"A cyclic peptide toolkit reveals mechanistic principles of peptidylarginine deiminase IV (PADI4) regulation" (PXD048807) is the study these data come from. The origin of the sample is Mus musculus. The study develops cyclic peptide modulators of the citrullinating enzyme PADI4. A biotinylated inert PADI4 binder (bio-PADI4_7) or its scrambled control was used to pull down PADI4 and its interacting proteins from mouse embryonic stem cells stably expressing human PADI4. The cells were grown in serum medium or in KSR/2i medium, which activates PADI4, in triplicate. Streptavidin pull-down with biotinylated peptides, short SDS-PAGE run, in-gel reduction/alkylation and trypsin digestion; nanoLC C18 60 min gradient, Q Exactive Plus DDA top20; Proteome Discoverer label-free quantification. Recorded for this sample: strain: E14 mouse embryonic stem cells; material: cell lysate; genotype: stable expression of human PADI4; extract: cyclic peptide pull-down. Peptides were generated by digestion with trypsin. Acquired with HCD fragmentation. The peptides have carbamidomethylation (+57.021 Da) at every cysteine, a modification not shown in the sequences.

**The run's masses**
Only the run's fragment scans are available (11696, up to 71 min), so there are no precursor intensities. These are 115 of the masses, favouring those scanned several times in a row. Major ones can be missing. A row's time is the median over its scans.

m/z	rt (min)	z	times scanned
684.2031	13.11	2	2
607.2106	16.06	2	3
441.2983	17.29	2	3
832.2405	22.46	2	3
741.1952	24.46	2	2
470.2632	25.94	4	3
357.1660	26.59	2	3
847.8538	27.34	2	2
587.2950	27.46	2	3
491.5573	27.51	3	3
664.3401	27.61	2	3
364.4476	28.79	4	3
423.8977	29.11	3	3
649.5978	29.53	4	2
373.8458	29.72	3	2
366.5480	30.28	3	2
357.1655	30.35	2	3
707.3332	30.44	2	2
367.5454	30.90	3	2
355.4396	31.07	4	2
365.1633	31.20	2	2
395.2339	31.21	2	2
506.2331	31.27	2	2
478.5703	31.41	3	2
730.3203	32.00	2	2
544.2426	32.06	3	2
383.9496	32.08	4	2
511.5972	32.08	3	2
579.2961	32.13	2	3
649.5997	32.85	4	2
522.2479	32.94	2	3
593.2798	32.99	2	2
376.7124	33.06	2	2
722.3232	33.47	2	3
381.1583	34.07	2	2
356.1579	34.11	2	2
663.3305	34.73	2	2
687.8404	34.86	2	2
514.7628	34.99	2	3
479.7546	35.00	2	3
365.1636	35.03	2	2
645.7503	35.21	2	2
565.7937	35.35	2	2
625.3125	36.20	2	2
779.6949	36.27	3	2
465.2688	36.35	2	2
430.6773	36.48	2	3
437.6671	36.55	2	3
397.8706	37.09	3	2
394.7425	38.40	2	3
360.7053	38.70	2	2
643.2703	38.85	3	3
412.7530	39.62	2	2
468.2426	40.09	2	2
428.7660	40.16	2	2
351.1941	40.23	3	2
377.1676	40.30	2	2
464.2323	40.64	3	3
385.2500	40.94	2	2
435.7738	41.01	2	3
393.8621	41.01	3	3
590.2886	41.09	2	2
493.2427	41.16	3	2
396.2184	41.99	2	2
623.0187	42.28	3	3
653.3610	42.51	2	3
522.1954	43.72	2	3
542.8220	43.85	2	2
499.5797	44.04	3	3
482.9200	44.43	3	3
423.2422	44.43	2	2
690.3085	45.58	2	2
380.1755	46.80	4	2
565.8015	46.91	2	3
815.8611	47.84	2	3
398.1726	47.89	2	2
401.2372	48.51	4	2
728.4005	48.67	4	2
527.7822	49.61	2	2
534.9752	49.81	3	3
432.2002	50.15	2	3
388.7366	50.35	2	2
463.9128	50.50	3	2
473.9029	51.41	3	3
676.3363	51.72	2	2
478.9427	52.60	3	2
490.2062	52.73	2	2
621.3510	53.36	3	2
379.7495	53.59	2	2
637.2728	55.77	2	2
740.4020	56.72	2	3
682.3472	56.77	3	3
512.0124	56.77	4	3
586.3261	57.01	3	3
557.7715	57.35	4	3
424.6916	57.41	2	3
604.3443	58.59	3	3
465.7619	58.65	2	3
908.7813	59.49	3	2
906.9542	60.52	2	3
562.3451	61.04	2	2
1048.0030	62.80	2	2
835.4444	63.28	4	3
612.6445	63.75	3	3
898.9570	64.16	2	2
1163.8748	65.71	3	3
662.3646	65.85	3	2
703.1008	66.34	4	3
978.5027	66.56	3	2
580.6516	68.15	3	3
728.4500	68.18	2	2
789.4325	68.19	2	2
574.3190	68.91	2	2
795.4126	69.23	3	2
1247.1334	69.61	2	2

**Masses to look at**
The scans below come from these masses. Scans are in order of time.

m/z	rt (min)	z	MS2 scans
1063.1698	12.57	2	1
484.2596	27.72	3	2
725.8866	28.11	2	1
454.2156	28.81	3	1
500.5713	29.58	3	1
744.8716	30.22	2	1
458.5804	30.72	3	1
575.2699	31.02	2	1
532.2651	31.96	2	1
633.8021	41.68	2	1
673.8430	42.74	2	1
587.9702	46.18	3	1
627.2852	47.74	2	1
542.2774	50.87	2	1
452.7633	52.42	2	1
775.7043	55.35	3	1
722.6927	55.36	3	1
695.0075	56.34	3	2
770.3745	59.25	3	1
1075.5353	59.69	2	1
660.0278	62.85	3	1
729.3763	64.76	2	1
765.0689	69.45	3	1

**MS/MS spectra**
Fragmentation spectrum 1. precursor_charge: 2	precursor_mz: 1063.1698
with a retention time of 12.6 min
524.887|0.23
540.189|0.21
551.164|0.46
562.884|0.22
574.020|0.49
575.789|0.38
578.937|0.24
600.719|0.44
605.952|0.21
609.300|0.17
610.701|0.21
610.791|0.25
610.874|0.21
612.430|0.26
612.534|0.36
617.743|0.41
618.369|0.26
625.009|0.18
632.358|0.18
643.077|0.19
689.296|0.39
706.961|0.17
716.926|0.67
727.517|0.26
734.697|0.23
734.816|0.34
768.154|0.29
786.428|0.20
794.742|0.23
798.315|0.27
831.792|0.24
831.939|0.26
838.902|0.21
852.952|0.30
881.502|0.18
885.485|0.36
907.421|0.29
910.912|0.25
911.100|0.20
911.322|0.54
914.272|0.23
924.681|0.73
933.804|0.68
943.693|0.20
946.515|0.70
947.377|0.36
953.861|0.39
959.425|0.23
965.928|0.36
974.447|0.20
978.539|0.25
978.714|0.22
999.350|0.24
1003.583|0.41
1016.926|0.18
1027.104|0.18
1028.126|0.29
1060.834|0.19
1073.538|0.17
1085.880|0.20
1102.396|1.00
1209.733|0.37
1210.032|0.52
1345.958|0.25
Possible sequences: no confident match

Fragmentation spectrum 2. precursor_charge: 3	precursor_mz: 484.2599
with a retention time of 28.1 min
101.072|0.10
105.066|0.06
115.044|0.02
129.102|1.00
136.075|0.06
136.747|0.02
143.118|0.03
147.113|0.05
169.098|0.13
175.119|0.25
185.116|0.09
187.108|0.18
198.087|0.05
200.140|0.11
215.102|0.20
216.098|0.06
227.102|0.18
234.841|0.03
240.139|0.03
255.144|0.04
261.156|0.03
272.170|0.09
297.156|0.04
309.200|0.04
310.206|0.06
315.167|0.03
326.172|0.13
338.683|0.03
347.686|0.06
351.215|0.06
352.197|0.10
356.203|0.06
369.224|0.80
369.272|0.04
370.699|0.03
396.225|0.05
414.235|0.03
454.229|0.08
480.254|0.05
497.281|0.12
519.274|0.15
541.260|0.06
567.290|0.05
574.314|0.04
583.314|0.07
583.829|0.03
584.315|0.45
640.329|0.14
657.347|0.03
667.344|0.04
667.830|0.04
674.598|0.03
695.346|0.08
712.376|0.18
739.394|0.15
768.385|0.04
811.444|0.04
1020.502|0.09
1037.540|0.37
Possible sequences:
#1 VDAKPEVQSQPPR: secure, 99%
Annotation: 101.072 -> Imm-Q, 175.119 -> y1, 185.116 -> y3(2+), 187.108 -> a2, 198.087 -> internal QS-H2O, 200.140 -> internal AK, 215.102 -> b2, 216.098 -> internal QS, 227.102 -> internal PE, 255.144 -> y2-NH3, 272.170 -> y2, 315.167 -> internal DAK, 326.172 -> internal PEV, 347.686 -> y6-H2O(2+), 351.215 -> y3-H2O, 352.197 -> y3-NH3, 369.224 -> y3, 396.225 -> b4-H2O, 414.235 -> b4, 454.229 -> internal PEVQ, 480.254 -> y4-NH3, 497.281 -> y4, 519.274 -> y9(2+), 541.260 -> internal PEVQS, 567.290 -> y5-NH3, 574.314 -> y10-H2O(2+), 583.314 -> y10(2+), 584.315 -> y5, 640.329 -> b6, 667.344 -> y12-H2O(2+), 667.830 -> y12-NH3(2+), 695.346 -> y6-NH3, 712.376 -> y6, 739.394 -> b7, 811.444 -> y7, 1020.502 -> y9-NH3, 1037.540 -> y9

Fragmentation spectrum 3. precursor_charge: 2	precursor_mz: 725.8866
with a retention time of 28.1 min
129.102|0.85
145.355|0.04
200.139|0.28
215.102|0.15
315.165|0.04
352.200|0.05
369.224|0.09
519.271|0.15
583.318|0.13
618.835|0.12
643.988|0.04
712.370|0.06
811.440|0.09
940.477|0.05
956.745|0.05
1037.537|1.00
The same neutral mass as scan 2, at another charge and at about the same time. The peaks in common include that scan's b2, y3, y6, y7, y9, y9(2+) and y10(2+).
Possible sequences:
#1 VDAKPEVQSQPPR: secure, 99%
Annotation: 200.139 -> internal AK, 215.102 -> b2, 315.165 -> internal DAK, 352.200 -> y3-NH3, 369.224 -> y3, 519.271 -> y9(2+), 583.318 -> y10(2+), 618.835 -> y11(2+), 712.370 -> y6, 811.440 -> y7, 940.477 -> y8, 1037.537 -> y9

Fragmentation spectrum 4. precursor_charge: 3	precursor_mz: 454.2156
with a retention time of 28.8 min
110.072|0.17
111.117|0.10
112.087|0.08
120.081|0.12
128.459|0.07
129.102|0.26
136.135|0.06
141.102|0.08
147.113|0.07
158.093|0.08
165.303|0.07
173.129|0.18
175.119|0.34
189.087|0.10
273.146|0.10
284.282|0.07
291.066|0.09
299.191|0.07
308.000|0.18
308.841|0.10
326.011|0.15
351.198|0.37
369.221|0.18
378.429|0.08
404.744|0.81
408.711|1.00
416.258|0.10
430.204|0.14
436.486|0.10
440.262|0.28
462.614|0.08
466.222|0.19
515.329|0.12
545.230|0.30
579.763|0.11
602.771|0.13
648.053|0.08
Possible sequences:
#1 RGTDDDRPSWR: secure, 99%
Annotation: 112.087 -> Imm-R-NH3, 158.093 -> b3(2+), 175.119 -> y1, 273.146 -> y4(2+), 351.198 -> y5(2+), 408.711 -> y6(2+), 430.204 -> b4, 466.222 -> y7(2+), 545.230 -> b5, 602.771 -> y10(2+)

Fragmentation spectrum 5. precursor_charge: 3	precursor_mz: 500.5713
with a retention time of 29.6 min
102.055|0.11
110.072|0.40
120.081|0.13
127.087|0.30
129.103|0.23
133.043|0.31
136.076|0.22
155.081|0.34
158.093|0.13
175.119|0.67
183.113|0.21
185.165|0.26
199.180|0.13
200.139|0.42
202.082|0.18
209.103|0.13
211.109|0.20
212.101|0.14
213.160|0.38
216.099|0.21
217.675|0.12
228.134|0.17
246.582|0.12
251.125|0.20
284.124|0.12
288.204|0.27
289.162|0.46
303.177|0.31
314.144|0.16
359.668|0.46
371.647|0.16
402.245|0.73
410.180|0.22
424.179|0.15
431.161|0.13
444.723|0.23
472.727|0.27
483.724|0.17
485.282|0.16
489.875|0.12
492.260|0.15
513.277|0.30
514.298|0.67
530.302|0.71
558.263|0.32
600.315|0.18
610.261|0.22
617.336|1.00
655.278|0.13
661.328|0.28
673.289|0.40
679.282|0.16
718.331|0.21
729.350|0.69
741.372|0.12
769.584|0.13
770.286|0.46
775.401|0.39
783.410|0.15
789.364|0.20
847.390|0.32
Possible sequences:
#1 SNAHAECLSQVQR: secure, 99%
Annotation: 102.055 -> Imm-E, 110.072 -> Imm-H, 133.043 -> Imm-C(cam), 158.093 -> y1-NH3, 175.119 -> y1, 202.082 -> b2, 303.177 -> y2, 402.245 -> y3, 410.180 -> b4, 513.277 -> y4-NH3, 530.302 -> y4, 600.315 -> y5-NH3, 610.261 -> b6, 617.336 -> y5, 770.286 -> b7

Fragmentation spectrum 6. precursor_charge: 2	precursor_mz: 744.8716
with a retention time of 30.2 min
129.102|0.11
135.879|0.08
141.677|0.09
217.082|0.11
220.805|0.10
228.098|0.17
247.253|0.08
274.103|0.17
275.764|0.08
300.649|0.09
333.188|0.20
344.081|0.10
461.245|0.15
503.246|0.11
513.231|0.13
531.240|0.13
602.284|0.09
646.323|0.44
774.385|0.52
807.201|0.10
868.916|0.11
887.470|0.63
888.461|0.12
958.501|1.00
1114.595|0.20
Possible sequences:
#1 ASSEGVAIQGQQGTR: secure, 99%
Annotation: 217.082 -> internal SE, 228.098 -> b3-H2O, 274.103 -> internal SEG, 333.188 -> y3, 461.245 -> y4, 503.246 -> a6, 513.231 -> b6-H2O, 531.240 -> b6, 602.284 -> b7, 646.323 -> y6, 774.385 -> y7, 887.470 -> y8, 958.501 -> y9, 1114.595 -> y11

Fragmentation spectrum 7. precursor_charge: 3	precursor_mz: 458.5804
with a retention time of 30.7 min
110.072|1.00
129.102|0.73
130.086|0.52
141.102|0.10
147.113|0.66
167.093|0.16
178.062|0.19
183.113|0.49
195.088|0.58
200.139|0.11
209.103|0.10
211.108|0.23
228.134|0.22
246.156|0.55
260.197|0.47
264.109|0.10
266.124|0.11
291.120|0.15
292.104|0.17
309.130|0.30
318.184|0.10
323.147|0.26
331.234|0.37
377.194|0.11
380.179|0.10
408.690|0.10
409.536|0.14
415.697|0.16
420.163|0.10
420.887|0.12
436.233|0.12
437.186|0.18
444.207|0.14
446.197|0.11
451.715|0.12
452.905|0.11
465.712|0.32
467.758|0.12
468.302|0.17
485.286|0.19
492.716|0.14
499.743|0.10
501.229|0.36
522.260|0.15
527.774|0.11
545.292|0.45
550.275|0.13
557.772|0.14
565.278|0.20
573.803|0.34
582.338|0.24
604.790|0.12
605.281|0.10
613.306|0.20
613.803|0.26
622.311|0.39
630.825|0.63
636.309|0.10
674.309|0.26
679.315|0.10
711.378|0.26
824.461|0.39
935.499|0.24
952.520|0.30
Possible sequences:
#1 LNGHQLENHALK: secure, 99%
Annotation: 110.072 -> Imm-H, 129.102 -> y1-H2O, 130.086 -> y1-NH3, 147.113 -> y1, 167.093 -> internal GH-CO, 195.088 -> internal GH, 200.139 -> a2, 209.103 -> internal HA, 211.108 -> b2-NH3, 228.134 -> b2, 260.197 -> y2, 266.124 -> internal HQ, 309.130 -> internal NGH, 323.147 -> internal GHQ, 331.234 -> y3, 420.887 -> y11(3+), 436.233 -> internal GHQL, 437.186 -> internal NGHQ, 452.905 -> precursor-NH3(3+), 467.758 -> y8-H2O(2+), 522.260 -> b9(2+), 545.292 -> y9(2+), 550.275 -> b5, 557.772 -> b10(2+), 573.803 -> y10(2+), 582.338 -> y5, 622.311 -> y11-NH3(2+), 630.825 -> y11(2+), 711.378 -> y6, 824.461 -> y7, 935.499 -> y8-NH3, 952.520 -> y8

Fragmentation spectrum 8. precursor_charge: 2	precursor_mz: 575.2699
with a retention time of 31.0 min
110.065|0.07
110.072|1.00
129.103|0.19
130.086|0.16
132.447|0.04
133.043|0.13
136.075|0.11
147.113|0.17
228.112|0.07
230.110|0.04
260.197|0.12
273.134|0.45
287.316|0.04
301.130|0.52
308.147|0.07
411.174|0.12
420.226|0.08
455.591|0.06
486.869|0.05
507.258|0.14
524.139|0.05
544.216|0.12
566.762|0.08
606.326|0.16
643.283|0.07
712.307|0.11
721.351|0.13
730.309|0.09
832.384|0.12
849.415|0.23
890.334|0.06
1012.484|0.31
Possible sequences:
#1 HYQDVSCLK: secure, 99%
Annotation: 110.072 -> Imm-H, 129.103 -> y1-H2O, 130.086 -> y1-NH3, 133.043 -> Imm-C(cam), 136.075 -> Imm-Y, 147.113 -> y1, 260.197 -> y2, 273.134 -> a2, 301.130 -> b2, 411.174 -> b3-H2O, 420.226 -> y3, 507.258 -> y4, 544.216 -> b4, 566.762 -> precursor-NH3(2+), 606.326 -> y5, 643.283 -> b5, 712.307 -> b6-H2O, 721.351 -> y6, 730.309 -> b6, 832.384 -> y7-NH3, 849.415 -> y7, 890.334 -> b7, 1012.484 -> y8

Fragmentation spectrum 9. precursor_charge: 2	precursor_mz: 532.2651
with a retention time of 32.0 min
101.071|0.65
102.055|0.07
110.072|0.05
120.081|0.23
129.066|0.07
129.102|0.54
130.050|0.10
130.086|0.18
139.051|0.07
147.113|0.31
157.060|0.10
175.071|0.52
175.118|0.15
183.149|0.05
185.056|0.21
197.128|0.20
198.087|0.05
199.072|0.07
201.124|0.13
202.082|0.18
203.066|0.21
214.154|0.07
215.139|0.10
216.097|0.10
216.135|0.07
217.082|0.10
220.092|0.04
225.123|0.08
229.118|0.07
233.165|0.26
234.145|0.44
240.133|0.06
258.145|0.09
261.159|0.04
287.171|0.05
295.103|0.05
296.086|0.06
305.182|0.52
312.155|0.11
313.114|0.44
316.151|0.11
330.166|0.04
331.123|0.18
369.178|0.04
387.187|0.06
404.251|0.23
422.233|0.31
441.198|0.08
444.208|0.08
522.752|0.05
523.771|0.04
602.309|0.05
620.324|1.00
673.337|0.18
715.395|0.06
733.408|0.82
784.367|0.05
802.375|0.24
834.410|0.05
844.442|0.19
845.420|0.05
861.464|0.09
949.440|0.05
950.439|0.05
Possible sequences:
#1 DSQLSEVASK: secure, 99%
Annotation: 101.071 -> Imm-Q, 102.055 -> Imm-E, 129.102 -> y1-H2O, 130.086 -> y1-NH3, 147.113 -> y1, 175.071 -> a2, 185.056 -> b2-H2O, 198.087 -> internal SQ-H2O, 199.072 -> internal SE-H2O, 201.124 -> internal LS, 203.066 -> b2, 216.097 -> internal SQ, 216.135 -> y2-H2O, 217.082 -> internal SE, 229.118 -> internal EV, 234.145 -> y2, 258.145 -> y5-H2O(2+), 287.171 -> y3-H2O, 305.182 -> y3, 312.155 -> internal LSE-H2O, 313.114 -> b3-H2O, 316.151 -> internal SEV, 330.166 -> internal LSE, 331.123 -> b3, 387.187 -> internal SEVA, 404.251 -> y4, 422.233 -> y8-H2O(2+), 444.208 -> b4, 602.309 -> y6-H2O, 620.324 -> y6, 715.395 -> y7-H2O, 733.408 -> y7, 844.442 -> y8-NH3, 861.464 -> y8

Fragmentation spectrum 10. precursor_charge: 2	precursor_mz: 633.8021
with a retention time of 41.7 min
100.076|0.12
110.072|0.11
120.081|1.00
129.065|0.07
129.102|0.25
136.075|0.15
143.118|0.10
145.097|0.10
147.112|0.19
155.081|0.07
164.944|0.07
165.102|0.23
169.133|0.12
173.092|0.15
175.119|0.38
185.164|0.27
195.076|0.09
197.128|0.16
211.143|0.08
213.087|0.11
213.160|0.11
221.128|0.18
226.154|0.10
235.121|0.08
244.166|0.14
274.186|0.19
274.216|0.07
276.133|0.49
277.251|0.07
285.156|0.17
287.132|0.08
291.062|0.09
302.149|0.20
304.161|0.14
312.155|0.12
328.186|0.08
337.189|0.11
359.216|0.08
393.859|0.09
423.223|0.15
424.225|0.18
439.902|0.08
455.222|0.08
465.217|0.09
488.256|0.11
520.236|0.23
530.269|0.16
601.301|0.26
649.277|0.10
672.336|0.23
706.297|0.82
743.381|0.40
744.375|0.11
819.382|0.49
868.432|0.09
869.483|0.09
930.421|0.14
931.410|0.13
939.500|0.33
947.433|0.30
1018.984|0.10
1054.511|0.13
Possible sequences:
#1 ATFQLGESEER: secure, 99%
Annotation: 120.081 -> Imm-F, 145.097 -> a2, 155.081 -> b2-H2O, 173.092 -> b2, 175.119 -> y1, 276.133 -> internal FQ, 287.132 -> y2-NH3, 302.149 -> b3-H2O, 304.161 -> y2, 465.217 -> y8-H2O(2+), 520.236 -> y4, 601.301 -> b6-NH3, 649.277 -> y5, 706.297 -> y6, 819.382 -> y7, 930.421 -> y8-NH3, 947.433 -> y8

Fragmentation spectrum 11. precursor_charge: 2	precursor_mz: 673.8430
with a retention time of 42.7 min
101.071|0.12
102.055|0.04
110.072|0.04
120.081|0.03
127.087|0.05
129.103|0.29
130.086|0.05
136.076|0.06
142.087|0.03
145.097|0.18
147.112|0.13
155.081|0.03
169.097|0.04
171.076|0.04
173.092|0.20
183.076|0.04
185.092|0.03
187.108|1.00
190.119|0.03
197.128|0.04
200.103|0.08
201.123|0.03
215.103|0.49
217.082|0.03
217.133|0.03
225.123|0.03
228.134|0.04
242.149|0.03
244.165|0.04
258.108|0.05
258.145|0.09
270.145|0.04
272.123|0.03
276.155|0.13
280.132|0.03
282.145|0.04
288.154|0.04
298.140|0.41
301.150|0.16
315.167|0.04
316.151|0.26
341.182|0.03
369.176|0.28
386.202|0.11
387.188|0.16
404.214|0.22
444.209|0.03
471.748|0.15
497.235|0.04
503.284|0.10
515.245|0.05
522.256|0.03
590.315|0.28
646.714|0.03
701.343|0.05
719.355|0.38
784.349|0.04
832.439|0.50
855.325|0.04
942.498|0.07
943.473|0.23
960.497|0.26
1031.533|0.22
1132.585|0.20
Possible sequences:
#1 DVTAQLESVQEK: secure, 99%
Annotation: 101.071 -> Imm-Q, 102.055 -> Imm-E, 129.103 -> y1-H2O, 130.086 -> y1-NH3, 145.097 -> internal TA-CO, 147.112 -> y1, 155.081 -> internal TA-H2O, 173.092 -> internal TA, 187.108 -> a2, 200.103 -> internal AQ, 201.123 -> internal VT, 215.103 -> b2, 217.082 -> internal ES, 228.134 -> internal VQ, 242.149 -> internal QL, 258.108 -> internal QE, 258.145 -> y2-H2O, 276.155 -> y2, 288.154 -> a3, 298.140 -> b3-H2O, 301.150 -> internal TAQ, 315.167 -> internal SVQ, 316.151 -> b3, 369.176 -> b4-H2O, 386.202 -> y3-H2O, 387.188 -> b4, 404.214 -> y3, 444.209 -> internal ESVQ, 471.748 -> y8-H2O(2+), 497.235 -> b5-H2O, 503.284 -> y4, 515.245 -> b5, 590.315 -> y5, 701.343 -> y6-H2O, 719.355 -> y6, 832.439 -> y7, 942.498 -> y8-H2O, 943.473 -> b9, 960.497 -> y8, 1031.533 -> y9, 1132.585 -> y10

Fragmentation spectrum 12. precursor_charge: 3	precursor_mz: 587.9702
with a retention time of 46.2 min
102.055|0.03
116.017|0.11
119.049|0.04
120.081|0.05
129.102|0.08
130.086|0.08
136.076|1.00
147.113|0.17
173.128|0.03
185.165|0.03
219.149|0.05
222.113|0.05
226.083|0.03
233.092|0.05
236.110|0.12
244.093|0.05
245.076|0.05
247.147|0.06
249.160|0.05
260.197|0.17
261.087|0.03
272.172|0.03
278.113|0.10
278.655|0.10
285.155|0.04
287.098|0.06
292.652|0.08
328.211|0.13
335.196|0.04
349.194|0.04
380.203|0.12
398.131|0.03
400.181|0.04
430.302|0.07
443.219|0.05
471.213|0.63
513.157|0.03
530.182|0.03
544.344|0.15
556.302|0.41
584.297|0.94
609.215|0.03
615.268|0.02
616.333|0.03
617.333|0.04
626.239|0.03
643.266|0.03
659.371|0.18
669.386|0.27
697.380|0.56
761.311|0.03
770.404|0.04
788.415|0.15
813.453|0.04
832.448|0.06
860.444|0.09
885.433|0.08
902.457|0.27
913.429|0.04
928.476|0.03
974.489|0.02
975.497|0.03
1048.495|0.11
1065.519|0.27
Possible sequences:
#1 RGPCIIYNEDNGIIK: secure, 99%
Annotation: 102.055 -> Imm-E, 129.102 -> y1-H2O, 130.086 -> y1-NH3, 136.076 -> Imm-Y, 147.113 -> y1, 226.083 -> internal NE-H2O, 236.110 -> b4(2+), 244.093 -> internal NE, 245.076 -> internal ED, 260.197 -> y2, 278.113 -> internal YN, 285.155 -> internal NGI, 287.098 -> internal DNG, 292.652 -> b5(2+), 349.194 -> b6(2+), 400.181 -> internal DNGI, 430.302 -> y4, 443.219 -> y8-NH3(2+), 471.213 -> b4, 544.344 -> y5, 556.302 -> a5, 584.297 -> b5, 659.371 -> y6, 669.386 -> a6, 697.380 -> b6, 770.404 -> y7-H2O, 788.415 -> y7, 832.448 -> a7, 860.444 -> b7, 885.433 -> y8-NH3, 902.457 -> y8, 974.489 -> b8, 975.497 -> b8 13C, 1048.495 -> y9-NH3, 1065.519 -> y9

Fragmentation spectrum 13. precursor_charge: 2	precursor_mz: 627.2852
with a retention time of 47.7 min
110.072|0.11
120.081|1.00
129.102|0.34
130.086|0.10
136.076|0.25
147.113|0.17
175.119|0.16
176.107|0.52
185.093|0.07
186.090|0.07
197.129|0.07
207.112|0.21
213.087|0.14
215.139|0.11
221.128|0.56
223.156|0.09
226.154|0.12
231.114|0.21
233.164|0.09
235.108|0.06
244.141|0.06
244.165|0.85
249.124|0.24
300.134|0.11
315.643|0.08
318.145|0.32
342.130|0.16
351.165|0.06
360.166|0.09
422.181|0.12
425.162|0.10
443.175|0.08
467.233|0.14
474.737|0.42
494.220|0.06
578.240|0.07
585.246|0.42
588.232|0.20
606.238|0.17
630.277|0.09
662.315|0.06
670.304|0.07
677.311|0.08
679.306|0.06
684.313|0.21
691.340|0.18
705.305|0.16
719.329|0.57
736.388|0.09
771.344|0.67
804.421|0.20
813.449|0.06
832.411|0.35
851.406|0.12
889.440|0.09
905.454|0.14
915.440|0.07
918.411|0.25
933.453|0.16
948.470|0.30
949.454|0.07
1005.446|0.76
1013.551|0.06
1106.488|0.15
Possible sequences:
#1 FTSFSVYCSR: secure, 99%
Annotation: 120.081 -> Imm-F, 136.076 -> Imm-Y, 175.119 -> y1, 207.112 -> internal SF-CO, 221.128 -> a2, 231.114 -> b2-H2O, 235.108 -> internal SF, 244.141 -> y2-H2O, 249.124 -> b2, 318.145 -> b3-H2O, 422.181 -> y3, 494.220 -> y8-H2O(2+), 585.246 -> y4, 684.313 -> y5, 771.344 -> y6, 918.411 -> y7, 1005.446 -> y8, 1106.488 -> y9

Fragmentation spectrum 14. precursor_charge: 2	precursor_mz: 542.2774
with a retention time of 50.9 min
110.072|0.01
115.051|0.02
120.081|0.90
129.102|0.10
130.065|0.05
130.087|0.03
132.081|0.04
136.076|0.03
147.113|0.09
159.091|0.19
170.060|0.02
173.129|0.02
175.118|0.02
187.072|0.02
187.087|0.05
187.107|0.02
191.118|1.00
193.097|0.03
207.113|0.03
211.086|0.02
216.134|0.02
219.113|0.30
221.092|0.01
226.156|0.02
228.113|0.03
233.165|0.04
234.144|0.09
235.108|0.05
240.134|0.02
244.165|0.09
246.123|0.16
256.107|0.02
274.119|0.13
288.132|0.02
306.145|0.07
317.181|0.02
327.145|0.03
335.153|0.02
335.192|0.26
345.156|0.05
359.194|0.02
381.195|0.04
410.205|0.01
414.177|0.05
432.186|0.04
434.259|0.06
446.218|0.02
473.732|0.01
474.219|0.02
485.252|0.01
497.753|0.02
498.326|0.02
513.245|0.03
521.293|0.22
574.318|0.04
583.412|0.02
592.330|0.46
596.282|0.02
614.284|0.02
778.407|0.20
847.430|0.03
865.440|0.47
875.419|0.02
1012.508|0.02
Possible sequences:
#1 AFSWASVTSK: secure, 99%
Annotation: 120.081 -> Imm-F, 129.102 -> y1-H2O, 130.087 -> y1-NH3, 147.113 -> y1, 159.091 -> Imm-W, 187.107 -> internal SV, 191.118 -> a2, 207.113 -> internal FS-CO, 216.134 -> y2-H2O, 219.113 -> b2, 234.144 -> y2, 235.108 -> internal FS, 246.123 -> internal SW-CO, 256.107 -> internal SW-H2O, 274.119 -> internal SW, 288.132 -> b3-H2O, 306.145 -> b3, 317.181 -> y3-H2O, 327.145 -> internal SWA-H2O, 335.192 -> y3, 345.156 -> internal SWA, 359.194 -> internal ASVT, 381.195 -> y7-NH3(2+), 432.186 -> internal SWAS, 434.259 -> y4, 497.753 -> y9-H2O(2+), 521.293 -> y5, 574.318 -> y6-H2O, 592.330 -> y6, 778.407 -> y7, 847.430 -> y8-H2O, 865.440 -> y8, 1012.508 -> y9

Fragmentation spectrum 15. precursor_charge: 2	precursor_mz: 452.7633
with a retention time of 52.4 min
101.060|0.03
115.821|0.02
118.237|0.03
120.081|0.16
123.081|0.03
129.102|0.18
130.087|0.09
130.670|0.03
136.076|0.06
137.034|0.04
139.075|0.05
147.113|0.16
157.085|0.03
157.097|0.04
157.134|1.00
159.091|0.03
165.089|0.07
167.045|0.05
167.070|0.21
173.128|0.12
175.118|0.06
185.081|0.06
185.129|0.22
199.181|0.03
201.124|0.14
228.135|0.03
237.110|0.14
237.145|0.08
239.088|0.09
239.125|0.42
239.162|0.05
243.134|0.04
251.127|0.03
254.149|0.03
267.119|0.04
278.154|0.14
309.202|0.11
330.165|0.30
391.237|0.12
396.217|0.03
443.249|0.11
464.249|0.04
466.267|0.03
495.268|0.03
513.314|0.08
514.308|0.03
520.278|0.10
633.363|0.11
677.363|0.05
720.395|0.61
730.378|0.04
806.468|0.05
Possible sequences:
#1 ALSLELMK: secure, 99%
Annotation: 129.102 -> y1-H2O, 130.087 -> y1-NH3, 147.113 -> y1, 157.134 -> a2, 173.128 -> internal LS-CO, 185.129 -> b2, 201.124 -> internal LS, 243.134 -> internal LE, 254.149 -> b3-H2O, 278.154 -> y2, 330.165 -> internal SLE, 391.237 -> y3, 443.249 -> internal LSLE, 520.278 -> y4, 633.363 -> y5, 720.395 -> y6

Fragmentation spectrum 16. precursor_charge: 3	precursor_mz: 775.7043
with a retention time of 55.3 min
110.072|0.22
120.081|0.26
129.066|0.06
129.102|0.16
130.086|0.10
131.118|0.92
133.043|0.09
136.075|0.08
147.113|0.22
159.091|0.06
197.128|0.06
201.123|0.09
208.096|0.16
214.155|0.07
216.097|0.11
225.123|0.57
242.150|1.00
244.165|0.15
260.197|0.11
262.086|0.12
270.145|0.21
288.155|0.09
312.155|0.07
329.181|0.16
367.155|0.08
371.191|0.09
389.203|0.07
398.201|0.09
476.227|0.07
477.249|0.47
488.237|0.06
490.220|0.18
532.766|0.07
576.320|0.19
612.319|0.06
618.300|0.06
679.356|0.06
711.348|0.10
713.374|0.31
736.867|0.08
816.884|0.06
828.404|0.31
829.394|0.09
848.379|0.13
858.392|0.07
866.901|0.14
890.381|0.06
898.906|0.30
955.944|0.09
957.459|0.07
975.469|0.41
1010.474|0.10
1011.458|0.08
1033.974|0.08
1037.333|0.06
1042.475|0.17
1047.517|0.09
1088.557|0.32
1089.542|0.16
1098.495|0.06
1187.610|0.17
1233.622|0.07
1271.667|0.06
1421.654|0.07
Possible sequences:
#1 LQSSLTCNSM[Oxidation]VLFDHVGCLK: secure, 99%
Annotation: 110.072 -> Imm-H, 120.081 -> Imm-F, 129.102 -> y1-H2O, 130.086 -> y1-NH3, 133.043 -> Imm-C(cam), 147.113 -> y1, 201.123 -> internal SL, 214.155 -> a2, 216.097 -> internal QS, 225.123 -> b2-NH3, 242.150 -> b2, 260.197 -> y2, 262.086 -> internal TC, 270.145 -> internal SSL-H2O, 288.155 -> internal SSL, 312.155 -> b3-NH3, 329.181 -> b3, 389.203 -> internal SSLT, 398.201 -> b4-H2O, 477.249 -> y4, 488.237 -> y8(2+), 576.320 -> y5, 711.348 -> y12(2+), 713.374 -> y6, 828.404 -> y7, 848.379 -> y14(2+), 898.906 -> y15(2+), 957.459 -> y8-H2O, 975.469 -> y8, 1033.974 -> y18-NH3(2+), 1042.475 -> y18(2+), 1088.557 -> y9, 1187.610 -> y10

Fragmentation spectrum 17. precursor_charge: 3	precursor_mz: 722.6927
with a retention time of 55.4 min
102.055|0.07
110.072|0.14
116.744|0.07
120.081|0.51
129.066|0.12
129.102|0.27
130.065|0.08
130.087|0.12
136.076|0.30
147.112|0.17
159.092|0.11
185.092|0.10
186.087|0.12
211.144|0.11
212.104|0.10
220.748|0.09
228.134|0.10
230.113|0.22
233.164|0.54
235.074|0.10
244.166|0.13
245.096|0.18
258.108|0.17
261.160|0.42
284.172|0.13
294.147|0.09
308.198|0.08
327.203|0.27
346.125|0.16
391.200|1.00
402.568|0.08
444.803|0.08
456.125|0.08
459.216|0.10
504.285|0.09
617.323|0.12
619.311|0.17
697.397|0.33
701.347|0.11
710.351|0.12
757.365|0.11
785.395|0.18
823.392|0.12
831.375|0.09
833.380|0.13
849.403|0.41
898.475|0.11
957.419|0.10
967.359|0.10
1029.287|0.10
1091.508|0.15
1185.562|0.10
Possible sequences:
#1 LFLNETQTQEITEDIPM[Oxidation]K: secure, 99%
Annotation: 102.055 -> Imm-E, 120.081 -> Imm-F, 129.102 -> y1-H2O, 130.087 -> y1-NH3, 147.112 -> y1, 211.144 -> internal IP, 212.104 -> internal TQ-H2O, 228.134 -> internal LN, 230.113 -> internal TQ, 233.164 -> a2, 245.096 -> internal PM[Oxidation], 258.108 -> internal QE, 261.160 -> b2, 294.147 -> y2, 327.203 -> y3-CH4SO, 346.125 -> internal TED, 391.200 -> y3, 459.216 -> internal TQTQ, 504.285 -> y4, 617.323 -> b5, 619.311 -> y5, 701.347 -> b6-NH3, 831.375 -> y14-NH3(2+), 849.403 -> y7

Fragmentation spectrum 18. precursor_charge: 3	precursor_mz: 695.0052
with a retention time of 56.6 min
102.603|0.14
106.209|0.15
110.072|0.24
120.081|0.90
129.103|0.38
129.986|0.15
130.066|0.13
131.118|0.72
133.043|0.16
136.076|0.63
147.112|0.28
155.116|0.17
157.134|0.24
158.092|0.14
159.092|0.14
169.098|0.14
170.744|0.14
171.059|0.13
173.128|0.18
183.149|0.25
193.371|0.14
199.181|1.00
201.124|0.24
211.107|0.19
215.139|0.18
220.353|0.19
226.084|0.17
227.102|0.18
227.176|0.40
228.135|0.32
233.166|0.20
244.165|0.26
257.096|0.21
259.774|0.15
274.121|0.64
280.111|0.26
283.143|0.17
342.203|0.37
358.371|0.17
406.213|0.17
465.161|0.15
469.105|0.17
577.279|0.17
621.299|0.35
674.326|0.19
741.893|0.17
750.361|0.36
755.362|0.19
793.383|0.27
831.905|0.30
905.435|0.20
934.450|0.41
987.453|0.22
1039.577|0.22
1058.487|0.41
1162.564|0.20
Possible sequences:
#1 LCFYGTGLIAGHGFTSPER: probable, 90%
Annotation: 110.072 -> Imm-H, 120.081 -> Imm-F, 133.043 -> Imm-C(cam), 136.076 -> Imm-Y, 158.092 -> y1-NH3, 274.121 -> b2, 577.279 -> y11-H2O(2+), 674.326 -> b13(2+), 750.361 -> y15(2+), 793.383 -> y7, 831.905 -> y16(2+), 905.435 -> y17(2+), 987.453 -> y9, 1058.487 -> y10

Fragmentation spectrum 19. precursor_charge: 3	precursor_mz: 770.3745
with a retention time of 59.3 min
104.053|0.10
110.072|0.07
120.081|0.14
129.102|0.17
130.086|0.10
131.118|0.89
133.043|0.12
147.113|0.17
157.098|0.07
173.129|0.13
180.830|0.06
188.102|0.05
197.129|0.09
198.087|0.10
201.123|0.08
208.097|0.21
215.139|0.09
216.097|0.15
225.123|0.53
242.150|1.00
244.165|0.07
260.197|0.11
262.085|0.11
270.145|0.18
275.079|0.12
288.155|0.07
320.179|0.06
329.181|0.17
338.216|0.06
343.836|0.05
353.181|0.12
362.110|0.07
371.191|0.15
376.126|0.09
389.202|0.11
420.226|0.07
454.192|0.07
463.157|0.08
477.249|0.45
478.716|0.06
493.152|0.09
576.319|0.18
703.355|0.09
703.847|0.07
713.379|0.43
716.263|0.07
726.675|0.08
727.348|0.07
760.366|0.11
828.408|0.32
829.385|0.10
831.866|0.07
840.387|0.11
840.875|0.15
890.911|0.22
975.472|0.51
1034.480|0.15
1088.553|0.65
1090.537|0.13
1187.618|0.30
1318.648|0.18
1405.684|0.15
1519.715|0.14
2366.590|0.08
Compared with scan 16, this peptide measures about 15.99 Da lighter. The peaks in common include scan 16's y2, y4, y5, y6, y7, y8, y9 and y10. Shifted by that mass, divided by the ion's charge: that scan's y12(2+) to 703.355, y14(2+) to 840.387, y15(2+) to 890.911, y18(2+) to 1034.480.
Possible sequences:
#1 LQSSLTCNSMVLFDHVGCLK: secure, 99%
Annotation: 104.053 -> Imm-M, 110.072 -> Imm-H, 120.081 -> Imm-F, 129.102 -> y1-H2O, 130.086 -> y1-NH3, 133.043 -> Imm-C(cam), 147.113 -> y1, 157.098 -> internal VG, 173.129 -> internal SL-CO, 188.102 -> internal QS-CO, 197.129 -> internal LT-H2O, 198.087 -> internal QS-H2O, 201.123 -> internal SL, 215.139 -> internal LT, 216.097 -> internal QS, 225.123 -> b2-NH3, 242.150 -> b2, 260.197 -> y2, 262.085 -> internal TC, 270.145 -> internal SSL-H2O, 275.079 -> internal CN, 288.155 -> internal SSL, 329.181 -> b3, 362.110 -> internal CNS, 376.126 -> internal TCN, 389.202 -> internal SSLT, 420.226 -> y3, 463.157 -> internal TCNS, 477.249 -> y4, 493.152 -> internal CNSM, 576.319 -> y5, 703.355 -> y12(2+), 713.379 -> y6, 760.366 -> y13(2+), 828.408 -> y7, 831.866 -> y14-NH3(2+), 840.387 -> y14(2+), 890.911 -> y15(2+), 975.472 -> y8, 1034.480 -> y18(2+), 1088.553 -> y9, 1187.618 -> y10, 1318.648 -> y11, 1405.684 -> y12, 1519.715 -> y13

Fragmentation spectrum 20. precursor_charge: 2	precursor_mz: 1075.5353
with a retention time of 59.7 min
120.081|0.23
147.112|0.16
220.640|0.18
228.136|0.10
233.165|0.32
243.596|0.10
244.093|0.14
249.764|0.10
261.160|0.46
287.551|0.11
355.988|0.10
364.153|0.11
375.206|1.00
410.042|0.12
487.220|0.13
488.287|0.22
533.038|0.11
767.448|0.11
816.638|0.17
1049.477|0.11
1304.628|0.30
Relative to scan 17, this peptide measures about 16.00 Da lighter. The peaks in common include scan 17's b2 and y1. Moved by the same mass: that scan's y3 to 375.206.
Possible sequences:
#1 LFLNETQTQEITEDIPMK: probable, 90%
Annotation: 120.081 -> Imm-F, 147.112 -> y1, 228.136 -> internal LN, 233.165 -> a2, 244.093 -> internal NE, 261.160 -> b2, 375.206 -> y3, 488.287 -> b4, 1304.628 -> y11

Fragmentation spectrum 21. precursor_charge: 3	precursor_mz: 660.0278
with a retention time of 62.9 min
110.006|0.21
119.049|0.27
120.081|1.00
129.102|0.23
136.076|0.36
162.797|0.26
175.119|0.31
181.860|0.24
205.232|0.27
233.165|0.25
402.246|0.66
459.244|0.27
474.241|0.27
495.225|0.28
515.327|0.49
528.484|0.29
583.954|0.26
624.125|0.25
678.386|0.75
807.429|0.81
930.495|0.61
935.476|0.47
Possible sequences:
#1 LPDKTVEFLQEYIINR: probable, 90%
Annotation: 120.081 -> Imm-F, 136.076 -> Imm-Y, 175.119 -> y1, 402.246 -> y3, 459.244 -> y7-H2O(2+), 515.327 -> y4, 678.386 -> y5, 807.429 -> y6, 930.495 -> b8, 935.476 -> y7

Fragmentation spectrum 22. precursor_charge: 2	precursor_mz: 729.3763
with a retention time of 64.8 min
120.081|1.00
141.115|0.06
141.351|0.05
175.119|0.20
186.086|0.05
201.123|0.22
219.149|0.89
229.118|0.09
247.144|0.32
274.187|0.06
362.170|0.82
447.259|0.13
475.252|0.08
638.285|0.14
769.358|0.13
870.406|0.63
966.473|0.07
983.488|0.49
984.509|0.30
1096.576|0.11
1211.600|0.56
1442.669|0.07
Possible sequences:
#1 FVDILTNW[Dioxidation]YVR: probable, 85%
#2 other: outside chance, 15%
Annotation: 120.081 -> Imm-F, 175.119 -> y1, 201.123 -> internal DI-CO, 219.149 -> a2, 229.118 -> internal DI, 247.144 -> b2, 274.187 -> y2, 362.170 -> b3, 447.259 -> a4, 475.252 -> b4, 638.285 -> y4-NH3, 769.358 -> y5, 870.406 -> y6, 966.473 -> y7-NH3, 983.488 -> y7, 1096.576 -> y8, 1211.600 -> y9

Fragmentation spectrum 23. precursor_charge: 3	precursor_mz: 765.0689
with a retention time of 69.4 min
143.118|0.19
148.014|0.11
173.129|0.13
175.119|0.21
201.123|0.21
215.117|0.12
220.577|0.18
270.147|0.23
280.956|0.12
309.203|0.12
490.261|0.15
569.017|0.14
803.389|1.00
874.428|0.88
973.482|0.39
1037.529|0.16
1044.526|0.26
Possible sequences:
#1 ISSVTFLSDSVLAVAGDEEVVR: probable, 90%
Annotation: 173.129 -> a2, 175.119 -> y1, 201.123 -> b2, 270.147 -> b3-H2O, 803.389 -> y7, 874.428 -> y8, 973.482 -> y9, 1037.529 -> b10, 1044.526 -> y10

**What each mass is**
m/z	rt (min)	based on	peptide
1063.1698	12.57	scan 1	unknown
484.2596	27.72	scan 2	VDAKPEVQSQPPR
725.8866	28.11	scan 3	VDAKPEVQSQPPR
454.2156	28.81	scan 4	RGTDDDRPSWR
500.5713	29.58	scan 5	SNAHAECLSQVQR
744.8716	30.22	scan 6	ASSEGVAIQGQQGTR
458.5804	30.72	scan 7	LNGHQLENHALK
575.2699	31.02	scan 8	HYQDVSCLK
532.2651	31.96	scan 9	DSQLSEVASK
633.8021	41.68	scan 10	ATFQLGESEER
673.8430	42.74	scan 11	DVTAQLESVQEK
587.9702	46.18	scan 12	RGPCIIYNEDNGIIK
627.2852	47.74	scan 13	FTSFSVYCSR
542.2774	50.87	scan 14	AFSWASVTSK
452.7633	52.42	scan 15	ALSLELMK
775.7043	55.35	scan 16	LQSSLTCNSM[Oxidation]VLFDHVGCLK
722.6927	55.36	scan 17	LFLNETQTQEITEDIPM[Oxidation]K
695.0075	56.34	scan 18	LCFYGTGLIAGHGFTSPER
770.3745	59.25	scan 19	LQSSLTCNSMVLFDHVGCLK
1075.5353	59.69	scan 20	LFLNETQTQEITEDIPMK
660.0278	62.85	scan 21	LPDKTVEFLQEYIINR
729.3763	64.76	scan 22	FVDILTNW[Dioxidation]YVR
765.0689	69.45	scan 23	ISSVTFLSDSVLAVAGDEEVVR